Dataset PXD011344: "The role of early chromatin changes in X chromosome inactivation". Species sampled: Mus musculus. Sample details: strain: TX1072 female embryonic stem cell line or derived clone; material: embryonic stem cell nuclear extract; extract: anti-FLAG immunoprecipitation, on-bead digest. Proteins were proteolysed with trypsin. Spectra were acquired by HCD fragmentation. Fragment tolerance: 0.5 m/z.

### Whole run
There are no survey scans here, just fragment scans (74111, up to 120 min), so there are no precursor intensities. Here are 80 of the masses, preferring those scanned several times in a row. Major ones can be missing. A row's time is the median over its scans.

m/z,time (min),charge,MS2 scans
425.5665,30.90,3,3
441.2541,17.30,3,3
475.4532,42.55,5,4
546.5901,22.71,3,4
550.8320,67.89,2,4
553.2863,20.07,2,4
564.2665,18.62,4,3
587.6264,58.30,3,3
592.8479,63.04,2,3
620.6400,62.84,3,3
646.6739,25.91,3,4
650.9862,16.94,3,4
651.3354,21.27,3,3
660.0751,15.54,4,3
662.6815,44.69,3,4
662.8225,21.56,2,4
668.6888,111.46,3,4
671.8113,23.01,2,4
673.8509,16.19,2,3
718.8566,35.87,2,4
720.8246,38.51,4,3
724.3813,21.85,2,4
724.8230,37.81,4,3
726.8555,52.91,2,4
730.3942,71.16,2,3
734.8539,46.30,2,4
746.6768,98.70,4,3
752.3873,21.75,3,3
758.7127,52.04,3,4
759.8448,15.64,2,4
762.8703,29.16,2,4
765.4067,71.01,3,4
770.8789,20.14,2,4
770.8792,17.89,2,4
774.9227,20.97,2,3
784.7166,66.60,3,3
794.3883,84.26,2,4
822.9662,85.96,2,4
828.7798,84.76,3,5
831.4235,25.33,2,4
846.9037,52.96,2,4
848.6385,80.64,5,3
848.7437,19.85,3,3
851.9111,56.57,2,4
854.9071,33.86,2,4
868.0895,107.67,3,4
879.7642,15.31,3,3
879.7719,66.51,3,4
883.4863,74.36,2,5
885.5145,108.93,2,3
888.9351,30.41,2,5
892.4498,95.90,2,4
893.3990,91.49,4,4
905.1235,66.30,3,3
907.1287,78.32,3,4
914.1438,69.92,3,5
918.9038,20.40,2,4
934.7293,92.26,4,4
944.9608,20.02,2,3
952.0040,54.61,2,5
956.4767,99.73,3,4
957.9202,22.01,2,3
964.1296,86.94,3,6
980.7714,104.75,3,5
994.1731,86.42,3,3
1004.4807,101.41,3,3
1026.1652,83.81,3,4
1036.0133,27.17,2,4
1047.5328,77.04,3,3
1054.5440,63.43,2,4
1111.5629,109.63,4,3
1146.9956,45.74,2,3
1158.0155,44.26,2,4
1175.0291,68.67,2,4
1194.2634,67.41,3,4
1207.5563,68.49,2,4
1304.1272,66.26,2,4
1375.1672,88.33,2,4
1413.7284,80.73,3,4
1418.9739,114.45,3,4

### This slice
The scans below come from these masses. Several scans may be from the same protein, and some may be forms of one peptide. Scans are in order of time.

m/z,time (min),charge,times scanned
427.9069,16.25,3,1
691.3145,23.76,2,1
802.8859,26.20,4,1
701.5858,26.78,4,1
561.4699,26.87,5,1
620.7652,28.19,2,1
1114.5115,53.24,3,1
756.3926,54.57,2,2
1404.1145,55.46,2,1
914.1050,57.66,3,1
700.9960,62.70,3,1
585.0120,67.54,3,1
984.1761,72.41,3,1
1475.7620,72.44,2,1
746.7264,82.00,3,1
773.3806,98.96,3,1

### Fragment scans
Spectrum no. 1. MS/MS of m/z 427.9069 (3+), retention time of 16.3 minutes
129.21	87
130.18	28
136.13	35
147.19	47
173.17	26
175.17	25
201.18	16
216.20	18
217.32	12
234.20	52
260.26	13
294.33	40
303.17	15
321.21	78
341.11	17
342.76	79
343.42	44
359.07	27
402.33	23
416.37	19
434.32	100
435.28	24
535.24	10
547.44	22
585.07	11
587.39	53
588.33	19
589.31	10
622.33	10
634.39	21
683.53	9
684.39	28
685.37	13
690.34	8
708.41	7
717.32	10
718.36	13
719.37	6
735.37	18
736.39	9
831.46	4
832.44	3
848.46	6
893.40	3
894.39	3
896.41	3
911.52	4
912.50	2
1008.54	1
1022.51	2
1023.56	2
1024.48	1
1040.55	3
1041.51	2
Ranking:
  IKEYNSLLSSK	99%
Labelled peaks: 434.32 [y4]; 129.21 [y1-H2O]; 321.21 [y3]; 234.20 [y2]; 147.19 [y1]; 343.42 [a3]; 136.13 [imm Y]; 435.28 [y4 isotope]; 547.44 [y5]; 634.39 [y6]; 216.20 [y2-H2O]; 735.37 [b6]; 303.17 [y3-H2O]; 718.36 [b6-NH3]; 585.07 [y10++]; 736.39 [b6 isotope]; 719.37 [b6-NH3 isotope]; 848.46 [b7]; 831.46 [b7-NH3]; 911.52 [y8]; 832.44 [b7-NH3 isotope]; 1040.55 [y9]; 912.50 [y8 isotope]; 1041.51 [y9 isotope]

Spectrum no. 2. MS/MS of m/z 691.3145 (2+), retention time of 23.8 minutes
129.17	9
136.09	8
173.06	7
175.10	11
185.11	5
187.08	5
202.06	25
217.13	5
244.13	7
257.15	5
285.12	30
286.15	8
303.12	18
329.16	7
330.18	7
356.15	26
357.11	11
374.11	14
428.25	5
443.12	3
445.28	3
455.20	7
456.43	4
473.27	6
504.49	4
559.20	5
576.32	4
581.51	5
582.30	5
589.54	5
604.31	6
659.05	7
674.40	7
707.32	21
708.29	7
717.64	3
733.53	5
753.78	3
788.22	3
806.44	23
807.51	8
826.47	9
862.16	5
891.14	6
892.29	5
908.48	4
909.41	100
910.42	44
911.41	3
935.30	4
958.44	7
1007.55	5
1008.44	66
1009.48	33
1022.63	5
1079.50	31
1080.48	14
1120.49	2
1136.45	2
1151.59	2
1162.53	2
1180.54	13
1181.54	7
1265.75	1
Ranking:
  SNTAVCVCNESVR	99%
Labelled peaks: 909.41 [y8]; 1008.44 [y9]; 910.42 [y8 isotope]; 1009.48 [y9 isotope]; 1079.50 [y10]; 285.12 [b3-H2O]; 356.15 [b4-H2O]; 202.06 [b2]; 806.44 [y7]; 707.32 [y6]; 303.12 [b3]; 1080.48 [y10 isotope]; 374.11 [b4]; 1180.54 [y11]; 175.10 [y1]; 807.51 [y7 isotope]; 708.29 [y6 isotope]; 1181.54 [y11 isotope]; 604.31 [y5]; 257.15 [y2-NH3]; 559.20 [b6-NH3]; 185.11 [b2-NH3]; 576.32 [b6]; 445.28 [a5]; 1162.53 [y11-H2O]

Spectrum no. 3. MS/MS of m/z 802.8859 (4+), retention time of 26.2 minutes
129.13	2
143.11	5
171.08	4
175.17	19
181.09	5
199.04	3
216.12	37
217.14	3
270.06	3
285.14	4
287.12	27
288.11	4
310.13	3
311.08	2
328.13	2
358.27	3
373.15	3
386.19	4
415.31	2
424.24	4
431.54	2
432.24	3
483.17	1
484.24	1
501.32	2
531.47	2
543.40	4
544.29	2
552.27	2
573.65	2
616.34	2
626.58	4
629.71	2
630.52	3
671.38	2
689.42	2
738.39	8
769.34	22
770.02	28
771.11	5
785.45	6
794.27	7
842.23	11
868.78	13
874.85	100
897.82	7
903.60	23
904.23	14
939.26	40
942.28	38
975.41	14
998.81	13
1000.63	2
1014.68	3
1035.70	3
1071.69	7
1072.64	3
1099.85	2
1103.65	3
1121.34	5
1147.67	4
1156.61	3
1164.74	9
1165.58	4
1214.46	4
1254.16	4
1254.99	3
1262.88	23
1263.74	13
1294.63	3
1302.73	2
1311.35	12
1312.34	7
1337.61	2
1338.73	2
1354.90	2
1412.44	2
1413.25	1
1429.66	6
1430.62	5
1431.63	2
Ranking:
  SQAVDSPPVSVNHYSANSHQHIDWKNYK	99%
Labelled peaks: 874.85 [y22+++]; 216.12 [b2]; 287.12 [b3]; 1262.88 [y21++]; 903.60 [y23+++]; 998.81 [y26+++]; 1311.35 [y22++]; 842.23 [y21+++]; 1164.74 [y19++]; 738.39 [y5]; 1071.69 [y17++]; 386.19 [b4]; 424.24 [y3]; 199.04 [b2-NH3]; 310.13 [y2]; 270.06 [b3-NH3]; 1014.68 [y16++]; 1103.65 [y8]; 129.13 [y1-H2O]; 501.32 [b5]; 1412.44 [y24++]; 616.34 [y9++]

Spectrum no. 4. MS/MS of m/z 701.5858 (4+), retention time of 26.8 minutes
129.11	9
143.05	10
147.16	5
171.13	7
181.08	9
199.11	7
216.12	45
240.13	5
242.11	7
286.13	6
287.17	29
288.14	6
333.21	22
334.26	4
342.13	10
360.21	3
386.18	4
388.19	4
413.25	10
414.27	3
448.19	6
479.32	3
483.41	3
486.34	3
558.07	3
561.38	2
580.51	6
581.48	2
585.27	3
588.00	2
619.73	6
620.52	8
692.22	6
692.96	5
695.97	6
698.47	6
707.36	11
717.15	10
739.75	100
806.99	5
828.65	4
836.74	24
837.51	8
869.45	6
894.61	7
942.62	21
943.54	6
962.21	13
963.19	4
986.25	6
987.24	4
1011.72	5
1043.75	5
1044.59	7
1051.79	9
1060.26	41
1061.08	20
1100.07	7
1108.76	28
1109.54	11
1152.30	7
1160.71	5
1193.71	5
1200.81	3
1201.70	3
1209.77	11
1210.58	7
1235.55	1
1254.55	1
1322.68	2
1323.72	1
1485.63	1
Against scan 3, the neutral mass is about 405.20 Da lighter. Shared peaks include scan 3's b2, b3 and b4. Moved by the same mass, divided by the ion's charge: scan 3's y5 to 333.21 (y2 here), y8 to 698.47 (y5 here), y19++ to 962.21 (y16++ here), y21++ to 1060.26 (y18++ here), y21+++ to 707.36 (y18+++ here).
Ranking:
  SQAVDSPPVSVNHYSANSHQHIDWK	99%
Labelled peaks: 739.75 [y19+++]; 216.12 [b2]; 1060.26 [y18++]; 287.17 [b3]; 1108.76 [y19++]; 333.21 [y2]; 962.21 [y16++]; 707.36 [y18+++]; 1209.77 [y21++]; 129.11 [y1-H2O]; 1152.30 [y20++]; 199.11 [b2-NH3]; 448.19 [y3]; 698.47 [y5]; 1011.72 [y17++]; 147.16 [y1]; 386.18 [b4]; 561.38 [y4]; 1322.68 [y11]; 1323.72 [y11 isotope]; 1485.63 [y12]; 1235.55 [y10]

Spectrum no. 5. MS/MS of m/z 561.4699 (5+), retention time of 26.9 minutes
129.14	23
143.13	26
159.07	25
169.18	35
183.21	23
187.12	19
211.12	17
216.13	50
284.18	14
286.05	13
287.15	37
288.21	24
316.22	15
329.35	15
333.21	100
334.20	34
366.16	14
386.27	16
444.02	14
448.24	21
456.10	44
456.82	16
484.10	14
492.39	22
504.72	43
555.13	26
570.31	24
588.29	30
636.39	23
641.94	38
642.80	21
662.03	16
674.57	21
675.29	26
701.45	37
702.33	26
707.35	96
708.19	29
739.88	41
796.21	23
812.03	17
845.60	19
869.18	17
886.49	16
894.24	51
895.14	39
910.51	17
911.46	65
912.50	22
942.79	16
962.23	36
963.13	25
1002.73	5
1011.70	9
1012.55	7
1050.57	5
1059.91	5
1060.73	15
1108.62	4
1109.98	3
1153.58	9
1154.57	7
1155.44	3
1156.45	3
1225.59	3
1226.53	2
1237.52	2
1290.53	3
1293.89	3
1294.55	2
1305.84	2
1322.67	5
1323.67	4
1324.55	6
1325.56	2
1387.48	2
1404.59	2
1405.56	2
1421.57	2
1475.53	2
Same neutral mass as scan 4, at another charge and at about the same time. Shared peaks include that scan's y2, y3, y11, y16++, y17++, y18++, y18+++ and y19++.
Ranking:
  SQAVDSPPVSVNHYSANSHQHIDWK	99%
Labelled peaks: 333.21 [y2]; 707.35 [y18+++]; 216.13 [b2]; 641.94 [y16+++]; 287.15 [b3]; 962.23 [y16++]; 588.29 [b6]; 159.07 [imm W]; 570.31 [b6-H2O]; 129.14 [y1-H2O]; 448.24 [y3]; 812.03 [y13++]; 869.18 [y14++]; 886.49 [b24+++]; 662.03 [y11++]; 386.27 [b4]; 316.22 [y2-NH3]; 1011.70 [y17++]; 1059.91 [y18++]; 1322.67 [y11]; 1002.73 [y17-H2O++]; 1323.67 [y11 isotope]; 1108.62 [y19++]

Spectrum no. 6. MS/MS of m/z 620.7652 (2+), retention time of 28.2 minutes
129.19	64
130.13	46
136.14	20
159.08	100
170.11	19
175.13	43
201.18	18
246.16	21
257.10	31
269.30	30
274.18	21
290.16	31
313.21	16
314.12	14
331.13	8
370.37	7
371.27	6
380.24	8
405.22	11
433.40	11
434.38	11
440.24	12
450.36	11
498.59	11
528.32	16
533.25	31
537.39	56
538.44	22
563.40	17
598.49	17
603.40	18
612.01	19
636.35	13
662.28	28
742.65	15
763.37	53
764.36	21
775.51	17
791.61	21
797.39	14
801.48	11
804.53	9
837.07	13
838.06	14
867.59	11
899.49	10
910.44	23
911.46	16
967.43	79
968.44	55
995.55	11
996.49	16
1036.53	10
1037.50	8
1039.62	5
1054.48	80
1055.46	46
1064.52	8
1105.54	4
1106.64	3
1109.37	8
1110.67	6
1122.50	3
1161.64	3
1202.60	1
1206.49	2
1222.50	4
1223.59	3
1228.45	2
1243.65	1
Ranking:
  WSGFTEQDDR	99%
Labelled peaks: 1054.48 [y9]; 967.43 [y8]; 968.44 [y8 isotope]; 763.37 [y6]; 1055.46 [y9 isotope]; 175.13 [y1]; 533.25 [y4]; 290.16 [y2]; 662.28 [y5]; 910.44 [y7]; 764.36 [y6 isotope]; 274.18 [b2]; 246.16 [a2]; 612.01 [prec-H2O++]; 911.46 [y7 isotope]; 313.21 [b3-H2O]; 405.22 [y3]; 331.13 [b3]

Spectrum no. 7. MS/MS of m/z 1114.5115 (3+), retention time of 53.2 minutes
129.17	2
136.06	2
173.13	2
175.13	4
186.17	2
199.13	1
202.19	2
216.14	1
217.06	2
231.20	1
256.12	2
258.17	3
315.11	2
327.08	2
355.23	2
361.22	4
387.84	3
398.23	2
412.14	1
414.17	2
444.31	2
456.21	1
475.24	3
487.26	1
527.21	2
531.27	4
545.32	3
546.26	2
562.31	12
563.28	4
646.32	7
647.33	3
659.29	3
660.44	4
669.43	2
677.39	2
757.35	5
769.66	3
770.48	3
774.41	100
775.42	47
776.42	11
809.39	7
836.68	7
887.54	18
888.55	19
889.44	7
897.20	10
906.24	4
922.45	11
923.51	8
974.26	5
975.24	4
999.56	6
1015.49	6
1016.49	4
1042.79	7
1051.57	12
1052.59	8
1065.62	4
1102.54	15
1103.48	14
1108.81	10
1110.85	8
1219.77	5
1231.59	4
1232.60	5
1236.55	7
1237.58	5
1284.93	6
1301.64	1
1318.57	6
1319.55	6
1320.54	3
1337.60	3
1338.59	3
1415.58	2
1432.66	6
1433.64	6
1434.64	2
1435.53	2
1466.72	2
Ranking:
  TRSWDYIEGQTEATATVNSESQIPDSNGER	99%
Labelled peaks: 774.41 [y7]; 775.42 [y7 isotope]; 887.54 [y8]; 1102.54 [y10]; 1103.48 [y10 isotope]; 1051.57 [b8]; 562.31 [y5]; 922.45 [b7]; 897.20 [b16-H2O++]; 923.51 [b7 isotope]; 1052.59 [b8 isotope]; 646.32 [b5]; 1236.55 [b10]; 809.39 [b6]; 1318.57 [y12]; 1015.49 [y9]; 1432.66 [y13]; 1237.58 [b10 isotope]; 757.35 [y7-NH3]; 563.28 [y5 isotope]; 1231.59 [y11]; 175.13 [y1]; 1016.49 [y9 isotope]; 361.22 [y3]; 531.27 [b4]; 387.84 [y7++]; 647.33 [b5 isotope]; 545.32 [y5-NH3]; 1337.60 [b11]; 258.17 [b2]; 475.24 [y4]; 659.29 [y6-H2O]; 669.43 [b11++]; 677.39 [y6]; 1466.72 [b12]; 136.06 [imm Y]

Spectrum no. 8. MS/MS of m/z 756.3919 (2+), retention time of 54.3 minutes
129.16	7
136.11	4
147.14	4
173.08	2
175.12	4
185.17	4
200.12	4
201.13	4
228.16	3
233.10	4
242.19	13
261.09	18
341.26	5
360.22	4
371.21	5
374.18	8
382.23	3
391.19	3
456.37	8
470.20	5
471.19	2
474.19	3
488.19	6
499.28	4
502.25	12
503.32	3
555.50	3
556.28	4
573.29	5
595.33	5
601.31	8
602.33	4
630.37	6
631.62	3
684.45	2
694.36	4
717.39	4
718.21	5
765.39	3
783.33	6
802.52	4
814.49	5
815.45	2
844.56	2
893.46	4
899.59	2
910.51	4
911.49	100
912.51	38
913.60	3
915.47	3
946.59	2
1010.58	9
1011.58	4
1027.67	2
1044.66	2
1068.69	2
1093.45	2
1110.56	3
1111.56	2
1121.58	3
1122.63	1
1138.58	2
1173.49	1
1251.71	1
Ranking:
  MEIQVPPSPTDVAK	99%
Labelled peaks: 911.49 [y9]; 912.51 [y9 isotope]; 261.09 [b2]; 502.25 [b4]; 1010.58 [y10]; 456.37 [y9++]; 601.31 [b5]; 374.18 [b3]; 129.16 [y1-H2O]; 630.37 [y6]; 573.29 [a5]; 814.49 [y8]; 893.46 [y9-H2O]; 1011.58 [y10 isotope]; 233.10 [a2]; 717.39 [y7]; 147.14 [y1]; 201.13 [y2-NH3]; 200.12 [y2-H2O]; 602.33 [b5 isotope]; 1121.58 [y11-NH3]; 474.19 [a4]; 503.32 [b4 isotope]; 815.45 [y8 isotope]; 1138.58 [y11]; 1122.63 [y11-NH3 isotope]; 1251.71 [y12]

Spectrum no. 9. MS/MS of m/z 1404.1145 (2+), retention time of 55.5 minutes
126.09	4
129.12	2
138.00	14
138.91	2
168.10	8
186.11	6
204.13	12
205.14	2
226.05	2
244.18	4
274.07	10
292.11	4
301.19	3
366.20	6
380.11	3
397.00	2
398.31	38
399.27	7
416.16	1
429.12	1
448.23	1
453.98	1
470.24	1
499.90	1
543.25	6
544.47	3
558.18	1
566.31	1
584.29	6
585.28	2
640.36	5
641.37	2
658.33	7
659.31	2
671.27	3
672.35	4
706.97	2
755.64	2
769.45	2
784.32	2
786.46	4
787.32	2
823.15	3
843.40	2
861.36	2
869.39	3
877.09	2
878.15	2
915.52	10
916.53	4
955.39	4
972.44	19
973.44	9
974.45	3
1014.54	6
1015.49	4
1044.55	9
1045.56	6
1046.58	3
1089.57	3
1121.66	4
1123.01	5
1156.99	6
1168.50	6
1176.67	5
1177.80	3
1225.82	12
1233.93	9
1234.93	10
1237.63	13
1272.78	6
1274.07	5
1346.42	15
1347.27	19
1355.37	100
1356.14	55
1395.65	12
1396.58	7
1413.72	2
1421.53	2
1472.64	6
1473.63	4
Ranking:
  NKDGKDQGEPVS(+79.97)PSEDEPFSWPGPK	95%
Labelled peaks: 1355.37 [prec-H3PO4++]; 398.31 [y4]; 972.44 [b9]; 1347.27 [y24++]; 1237.63 [b12-H3PO4]; 1225.82 [y22++]; 915.52 [y8]; 1044.55 [y9]; 1233.93 [y23-H3PO4++ or b23-H3PO4++]; 973.44 [b9 isotope]; 658.33 [b6]; 399.27 [y4 isotope]; 584.29 [y5]; 1472.64 [y13]; 1045.56 [y9 isotope]; 543.25 [b5]; 1168.50 [b11]; 640.36 [b6-H2O]; 1176.67 [y22-H3PO4++]; 786.46 [b7]; 1473.63 [y13 isotope]; 955.39 [b9-NH3]; 244.18 [y2]; 916.53 [y8 isotope]; 869.39 [y16-H3PO4++]; 301.19 [y3]; 671.27 [y6]; 226.05 [b2-NH3]; 769.45 [b7-NH3]; 659.31 [b6 isotope]; 787.32 [b7 isotope]; 843.40 [b8]; 129.12 [y1-H2O]; 585.28 [y5 isotope]; 566.31 [y5-H2O]

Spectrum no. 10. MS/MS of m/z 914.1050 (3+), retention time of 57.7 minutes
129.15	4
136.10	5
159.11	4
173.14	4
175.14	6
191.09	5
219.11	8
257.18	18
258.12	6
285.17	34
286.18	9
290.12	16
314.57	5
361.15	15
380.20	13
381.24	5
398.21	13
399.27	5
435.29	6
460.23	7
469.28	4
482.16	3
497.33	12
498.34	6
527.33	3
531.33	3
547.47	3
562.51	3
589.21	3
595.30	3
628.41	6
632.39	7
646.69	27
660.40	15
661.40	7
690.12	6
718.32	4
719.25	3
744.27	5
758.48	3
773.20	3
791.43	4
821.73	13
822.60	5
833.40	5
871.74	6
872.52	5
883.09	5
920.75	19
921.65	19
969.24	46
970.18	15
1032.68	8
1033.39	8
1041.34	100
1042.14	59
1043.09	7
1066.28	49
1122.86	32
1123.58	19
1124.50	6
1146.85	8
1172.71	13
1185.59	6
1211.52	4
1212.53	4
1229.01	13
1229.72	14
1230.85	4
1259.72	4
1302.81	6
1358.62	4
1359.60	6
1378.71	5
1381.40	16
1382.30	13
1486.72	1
Ranking:
  HFIVYPPESAIQFSYKDEENGNR	99%
Labelled peaks: 1041.34 [y18++]; 285.17 [b2]; 1122.86 [y19++]; 1123.58 [b10-H2O]; 257.18 [a2]; 660.40 [b5]; 380.20 [b3-H2O]; 398.21 [b3]; 1229.01 [y21++]; 497.33 [b4]; 460.23 [y4]; 632.39 [a5]; 661.40 [b5 isotope]; 175.14 [y1]; 833.40 [y7]; 136.10 [imm Y]; 381.24 [b3-H2O isotope]; 399.27 [b3 isotope]; 1358.62 [y11]; 469.28 [a4]; 791.43 [y13-H2O++]; 1211.52 [y10]; 718.32 [y6]; 589.21 [y5]; 1486.72 [y12]

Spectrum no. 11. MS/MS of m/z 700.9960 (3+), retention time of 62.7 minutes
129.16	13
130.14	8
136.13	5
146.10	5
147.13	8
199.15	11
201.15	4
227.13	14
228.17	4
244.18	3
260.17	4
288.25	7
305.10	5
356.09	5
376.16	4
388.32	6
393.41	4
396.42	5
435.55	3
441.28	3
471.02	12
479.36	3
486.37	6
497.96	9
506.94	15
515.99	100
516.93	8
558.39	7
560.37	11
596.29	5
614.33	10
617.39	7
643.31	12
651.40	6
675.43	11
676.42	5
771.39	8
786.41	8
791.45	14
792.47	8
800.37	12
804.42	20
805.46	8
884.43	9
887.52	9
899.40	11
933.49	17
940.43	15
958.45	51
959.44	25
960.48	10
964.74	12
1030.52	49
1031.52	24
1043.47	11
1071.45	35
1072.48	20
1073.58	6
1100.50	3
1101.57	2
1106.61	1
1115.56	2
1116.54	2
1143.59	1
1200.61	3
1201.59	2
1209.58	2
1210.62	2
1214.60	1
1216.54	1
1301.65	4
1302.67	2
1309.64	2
Ranking:
  (+42.01)-MMATHWTGLPEEDGDKLK	99%
Labelled peaks: 515.99 [y9++]; 958.45 [b8]; 1030.52 [y9]; 1071.45 [b9]; 959.44 [b8 isotope]; 1031.52 [y9 isotope]; 1072.48 [b9 isotope]; 804.42 [y7]; 933.49 [y8]; 940.43 [b8-H2O]; 506.94 [y9-H2O++]; 129.16 [y1-H2O]; 800.37 [b6]; 964.74 [y17++]; 643.31 [y17+++ or y12-NH3++]; 899.40 [y16++]; 560.37 [y5]; 675.43 [y6]; 614.33 [b5]; 771.39 [b13++]; 786.41 [y7-H2O]; 147.13 [y1]; 805.46 [y7 isotope]; 486.37 [y4-NH3]; 388.32 [y3]; 651.40 [y12++]; 596.29 [b5-H2O]; 676.42 [y6 isotope]; 305.10 [b2]; 146.10 [a1]; 376.16 [b3]; 260.17 [y2]; 1301.65 [y12]; 1200.61 [y11]; 1302.67 [y12 isotope]; 1201.59 [y11 isotope]; 1143.59 [y10]

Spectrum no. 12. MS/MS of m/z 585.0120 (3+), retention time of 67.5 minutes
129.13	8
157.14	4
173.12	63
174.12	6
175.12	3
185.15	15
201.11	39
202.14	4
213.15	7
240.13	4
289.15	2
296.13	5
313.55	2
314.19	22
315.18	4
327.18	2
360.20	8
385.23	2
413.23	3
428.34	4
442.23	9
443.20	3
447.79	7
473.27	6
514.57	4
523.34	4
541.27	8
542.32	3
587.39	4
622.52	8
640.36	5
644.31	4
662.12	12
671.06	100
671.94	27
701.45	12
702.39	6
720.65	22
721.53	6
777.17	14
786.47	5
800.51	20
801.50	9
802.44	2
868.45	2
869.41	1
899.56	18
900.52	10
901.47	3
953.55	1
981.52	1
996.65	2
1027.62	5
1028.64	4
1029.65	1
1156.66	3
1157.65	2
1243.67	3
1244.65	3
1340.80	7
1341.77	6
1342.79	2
Ranking:
  TVIVPSEKVVDLLANR	99%
Labelled peaks: 671.06 [y12++]; 173.12 [a2]; 201.11 [b2]; 314.19 [b3]; 720.65 [y13++]; 800.51 [y7]; 899.56 [y8]; 777.17 [y14++]; 701.45 [y6]; 662.12 [y12-H2O++]; 900.52 [y8 isotope]; 801.50 [y7 isotope]; 622.52 [y11++]; 360.20 [y3]; 1340.80 [y12]; 1341.77 [y12 isotope]; 473.27 [y4]; 702.39 [y6 isotope]; 1027.62 [y9]; 296.13 [b3-H2O]; 1028.64 [y9 isotope]; 157.14 [y1-H2O]; 514.57 [y9++]; 1243.67 [y11]; 413.23 [b4]; 1244.65 [y11 isotope]; 1156.66 [y10]; 289.15 [y2]; 1157.65 [y10 isotope]; 953.55 [b9]

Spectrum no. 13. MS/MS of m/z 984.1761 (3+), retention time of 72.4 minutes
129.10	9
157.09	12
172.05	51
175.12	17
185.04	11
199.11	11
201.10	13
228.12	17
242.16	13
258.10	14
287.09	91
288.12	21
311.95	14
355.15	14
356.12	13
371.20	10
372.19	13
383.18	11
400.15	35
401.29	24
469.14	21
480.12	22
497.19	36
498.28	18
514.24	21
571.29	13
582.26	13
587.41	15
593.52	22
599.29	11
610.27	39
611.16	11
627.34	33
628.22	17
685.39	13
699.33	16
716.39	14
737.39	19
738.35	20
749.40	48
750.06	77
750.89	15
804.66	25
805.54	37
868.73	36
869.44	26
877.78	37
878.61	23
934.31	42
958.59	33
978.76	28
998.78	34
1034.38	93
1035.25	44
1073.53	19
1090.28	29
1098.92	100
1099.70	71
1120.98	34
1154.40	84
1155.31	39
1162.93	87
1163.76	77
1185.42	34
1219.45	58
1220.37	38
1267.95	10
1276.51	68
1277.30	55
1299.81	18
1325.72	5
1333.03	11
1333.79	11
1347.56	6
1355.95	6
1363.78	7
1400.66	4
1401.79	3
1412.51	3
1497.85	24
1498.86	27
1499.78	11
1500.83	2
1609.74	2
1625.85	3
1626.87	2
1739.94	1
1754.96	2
Ranking:
  NGDINLQEAEIQQPDVLDNKESVILR	99%
Labelled peaks: 1098.92 [y19++]; 1034.38 [y18++]; 287.09 [b3]; 1162.93 [y20++]; 1276.51 [y22++]; 1219.45 [y21++]; 172.05 [b2]; 749.40 [y13++]; 934.31 [y16++]; 610.27 [b6-NH3]; 877.78 [y15++]; 497.19 [b5-NH3]; 400.15 [b4]; 998.78 [y17++]; 958.59 [y8]; 627.34 [b6]; 1498.86 [y13 isotope]; 804.66 [y14-H2O++]; 1497.85 [y13]; 480.12 [y8++]; 514.24 [b5]; 738.35 [b7-NH3]; 1073.53 [y9]; 737.39 [b7-H2O]; 628.22 [b6 isotope]; 175.12 [y1]; 699.33 [y6-NH3]; 587.41 [y5]; 716.39 [y6]; 372.19 [a4]; 157.09 [y1-H2O]; 383.18 [b4-NH3 or y3-H2O]; 1333.03 [y23++]; 599.29 [a6 or b11++]; 611.16 [b6-NH3 isotope]; 1325.72 [b12]; 1400.66 [y12]; 1401.79 [y12 isotope]; 1625.85 [y14]; 1626.87 [y14 isotope]

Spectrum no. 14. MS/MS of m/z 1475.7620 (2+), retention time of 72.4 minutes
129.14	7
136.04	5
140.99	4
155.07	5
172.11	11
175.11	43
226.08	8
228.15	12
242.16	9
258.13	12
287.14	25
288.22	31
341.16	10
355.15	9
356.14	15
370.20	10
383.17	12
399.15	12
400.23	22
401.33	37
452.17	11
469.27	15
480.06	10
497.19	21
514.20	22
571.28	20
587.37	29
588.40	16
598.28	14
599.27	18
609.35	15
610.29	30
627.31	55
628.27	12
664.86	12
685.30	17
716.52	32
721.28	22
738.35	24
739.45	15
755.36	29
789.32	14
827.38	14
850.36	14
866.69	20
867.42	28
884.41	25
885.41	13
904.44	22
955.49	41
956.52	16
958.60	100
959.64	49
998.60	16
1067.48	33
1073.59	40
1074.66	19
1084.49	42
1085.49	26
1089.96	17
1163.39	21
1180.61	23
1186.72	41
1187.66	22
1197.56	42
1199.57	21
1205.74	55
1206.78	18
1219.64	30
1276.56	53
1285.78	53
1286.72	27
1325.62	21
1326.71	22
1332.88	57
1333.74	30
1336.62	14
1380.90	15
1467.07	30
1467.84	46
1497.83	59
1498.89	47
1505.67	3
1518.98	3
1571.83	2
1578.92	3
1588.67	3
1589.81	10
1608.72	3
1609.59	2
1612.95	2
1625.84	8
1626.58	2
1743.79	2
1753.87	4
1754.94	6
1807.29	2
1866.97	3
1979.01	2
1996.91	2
The same neutral mass as scan 13, at another charge and at about the same time. Recurring here: that scan's y8, y9, y13, y14, y17++, y21++, y22++ and y23++.
Ranking:
  NGDINLQEAEIQQPDVLDNKESVILR	99%
Labelled peaks: 958.60 [y8]; 1497.83 [y13]; 1332.88 [y23++]; 627.31 [b6]; 1276.56 [y22++]; 1285.78 [y11]; 959.64 [y8 isotope]; 1498.89 [y13 isotope]; 175.11 [y1]; 1084.49 [b10]; 1197.56 [b11]; 955.49 [b9]; 1186.72 [y10]; 1073.59 [y9]; 401.33 [y3]; 1067.48 [b10-NH3]; 716.52 [y6]; 288.22 [y2]; 610.29 [b6-NH3]; 1467.07 [prec-H2O++]; 1219.64 [y21++]; 587.37 [y5]; 755.36 [b7]; 867.42 [b8-NH3]; 1286.72 [y11 isotope]; 1085.49 [b10 isotope]; 884.41 [b8]; 287.14 [b3]; 738.35 [b7-NH3]; 1180.61 [b11-NH3]; 400.23 [b4]; 1187.66 [y10 isotope]; 514.20 [b5]; 1326.71 [b12 isotope]; 1325.62 [b12]; 497.19 [b5-NH3]; 1074.66 [y9 isotope]; 599.27 [a6]; 956.52 [b9 isotope]; 998.60 [y17++]; 609.35 [b6-H2O]; 885.41 [b8 isotope]; 628.27 [b6 isotope]; 383.17 [b4-NH3]; 172.11 [b2]; 1625.84 [y14]; 155.07 [b2-NH3]; 1753.87 [y15]; 1866.97 [y16]; 1979.01 [y17-NH3]

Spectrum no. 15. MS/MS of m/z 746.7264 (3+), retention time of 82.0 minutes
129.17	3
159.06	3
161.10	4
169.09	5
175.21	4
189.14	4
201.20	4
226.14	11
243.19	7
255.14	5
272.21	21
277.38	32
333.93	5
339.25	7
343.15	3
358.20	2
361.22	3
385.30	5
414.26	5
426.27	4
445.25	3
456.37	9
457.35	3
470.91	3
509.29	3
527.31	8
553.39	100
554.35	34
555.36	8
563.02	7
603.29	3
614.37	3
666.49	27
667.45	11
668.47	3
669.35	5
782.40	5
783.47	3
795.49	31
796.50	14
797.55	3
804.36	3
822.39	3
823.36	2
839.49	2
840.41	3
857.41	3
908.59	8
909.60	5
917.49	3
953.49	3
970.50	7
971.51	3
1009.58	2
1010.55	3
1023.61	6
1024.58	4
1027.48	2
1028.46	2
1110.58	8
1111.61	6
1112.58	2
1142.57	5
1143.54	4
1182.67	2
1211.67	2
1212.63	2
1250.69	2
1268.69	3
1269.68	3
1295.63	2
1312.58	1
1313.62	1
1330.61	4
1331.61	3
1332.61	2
Ranking:
  TSPQLSENLGTSDLELPAIPR	99%
Labelled peaks: 553.39 [y5]; 554.35 [y5 isotope]; 277.38 [y5++]; 795.49 [y7]; 666.49 [y6]; 272.21 [y2]; 796.50 [y7 isotope]; 667.45 [y6 isotope]; 456.37 [y4]; 908.59 [y8]; 527.31 [b5]; 970.50 [b9]; 1023.61 [y9]; 909.60 [y8 isotope]; 414.26 [b4]; 385.30 [y3]; 255.14 [y2-NH3]; 1330.61 [b13]; 1024.58 [y9 isotope]; 161.10 [a2]; 189.14 [b2]; 175.21 [y1]; 1268.69 [y12]; 1269.68 [y12 isotope]; 953.49 [b9-NH3]; 857.41 [b8]; 1331.61 [b13 isotope]; 971.51 [b9 isotope]; 509.29 [b5-H2O]; 457.35 [y4 isotope]; 614.37 [b6]; 1010.55 [b10-NH3]; 840.41 [b8-NH3]; 1027.48 [b10]; 839.49 [b8-H2O]; 1211.67 [y11]; 1312.58 [b13-H2O]

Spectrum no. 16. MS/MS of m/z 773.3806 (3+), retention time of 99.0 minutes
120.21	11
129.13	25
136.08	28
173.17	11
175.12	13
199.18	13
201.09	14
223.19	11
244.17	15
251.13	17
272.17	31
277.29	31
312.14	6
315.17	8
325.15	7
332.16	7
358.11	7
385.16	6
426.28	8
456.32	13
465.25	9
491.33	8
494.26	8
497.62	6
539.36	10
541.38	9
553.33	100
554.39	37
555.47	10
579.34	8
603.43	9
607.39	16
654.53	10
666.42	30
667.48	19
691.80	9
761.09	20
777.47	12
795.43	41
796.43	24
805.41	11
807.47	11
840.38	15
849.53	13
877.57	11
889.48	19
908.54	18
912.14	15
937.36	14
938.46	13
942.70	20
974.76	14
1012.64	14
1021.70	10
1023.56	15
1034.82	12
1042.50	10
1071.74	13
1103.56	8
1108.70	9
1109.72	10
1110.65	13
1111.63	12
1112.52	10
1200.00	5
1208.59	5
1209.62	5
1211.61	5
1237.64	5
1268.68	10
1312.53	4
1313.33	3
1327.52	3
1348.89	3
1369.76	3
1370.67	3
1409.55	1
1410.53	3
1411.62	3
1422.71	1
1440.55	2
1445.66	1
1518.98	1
Compared with scan 15, this peptide measures about 79.96 Da heavier. Recurring here: scan 15's y5, y5++, y6, y7, y8, y9, y11 and y12. Shifted by that mass: that scan's b4 to 494.26, b8 to 937.36, b13 to 1410.53.
Ranking:
  TS(+79.97)PQLSENLGTSDLELPAIPR	90%
  T(+79.97)SPQLSENLGTSDLELPAIPR	10%
The peaks do not settle the modification site.
Labelled peaks, taking the likeliest candidate: 553.33 [y5]; 795.43 [y7]; 277.29 [y5++]; 272.17 [y2]; 666.42 [y6]; 796.43 [y7 isotope]; 908.54 [y8]; 251.13 [b2-H2O]; 1023.56 [y9]; 937.36 [b8]; 1110.65 [y10]; 175.12 [y1]; 456.32 [y4]; 777.47 [y7-H2O]; 1268.68 [y12]; 691.80 [y13++]; 494.26 [b4]; 385.16 [y3]; 1208.59 [b11]; 1211.61 [y11]; 1209.62 [b11 isotope]; 1312.53 [b13-H3PO4]; 1410.53 [b13]

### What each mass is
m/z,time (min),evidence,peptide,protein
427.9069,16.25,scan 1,IKEYNSLLSSK,a variant or close relative of Arhgap21
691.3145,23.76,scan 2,SNTAVCVCNESVR,Arhgap21
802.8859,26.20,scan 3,SQAVDSPPVSVNHYSANSHQHIDWKNYK,Arhgap21
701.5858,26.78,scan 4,SQAVDSPPVSVNHYSANSHQHIDWK,Arhgap21
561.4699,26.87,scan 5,SQAVDSPPVSVNHYSANSHQHIDWK,Arhgap21
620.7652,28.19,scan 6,WSGFTEQDDR,Arhgap21
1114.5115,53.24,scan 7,TRSWDYIEGQTEATATVNSESQIPDSNGER,Arhgap21
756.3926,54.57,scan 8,MEIQVPPSPTDVAK,Arhgap21
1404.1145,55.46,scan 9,NKDGKDQGEPVS(+79.97)PSEDEPFSWPGPK,Arhgap21
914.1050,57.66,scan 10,HFIVYPPESAIQFSYKDEENGNR,Arhgap21
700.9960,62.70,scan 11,(+42.01)-MMATHWTGLPEEDGDKLK,Arhgap21
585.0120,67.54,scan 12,TVIVPSEKVVDLLANR,Arhgap21
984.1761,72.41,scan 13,NGDINLQEAEIQQPDVLDNKESVILR,Arhgap21
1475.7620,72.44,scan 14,NGDINLQEAEIQQPDVLDNKESVILR,Arhgap21
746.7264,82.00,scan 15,TSPQLSENLGTSDLELPAIPR,Arhgap21
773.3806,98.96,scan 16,TS(+79.97)PQLSENLGTSDLELPAIPR (site uncertain),Arhgap21

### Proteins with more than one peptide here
- Scans 1, 2, 3, 4, 5, 6, 7, 8, 9, 10, 11, 12, 13, 14, 15 and 16: 13 peptides of Rho GTPase-activating protein 21 (Arhgap21, Q6DFV3) or of its close relatives.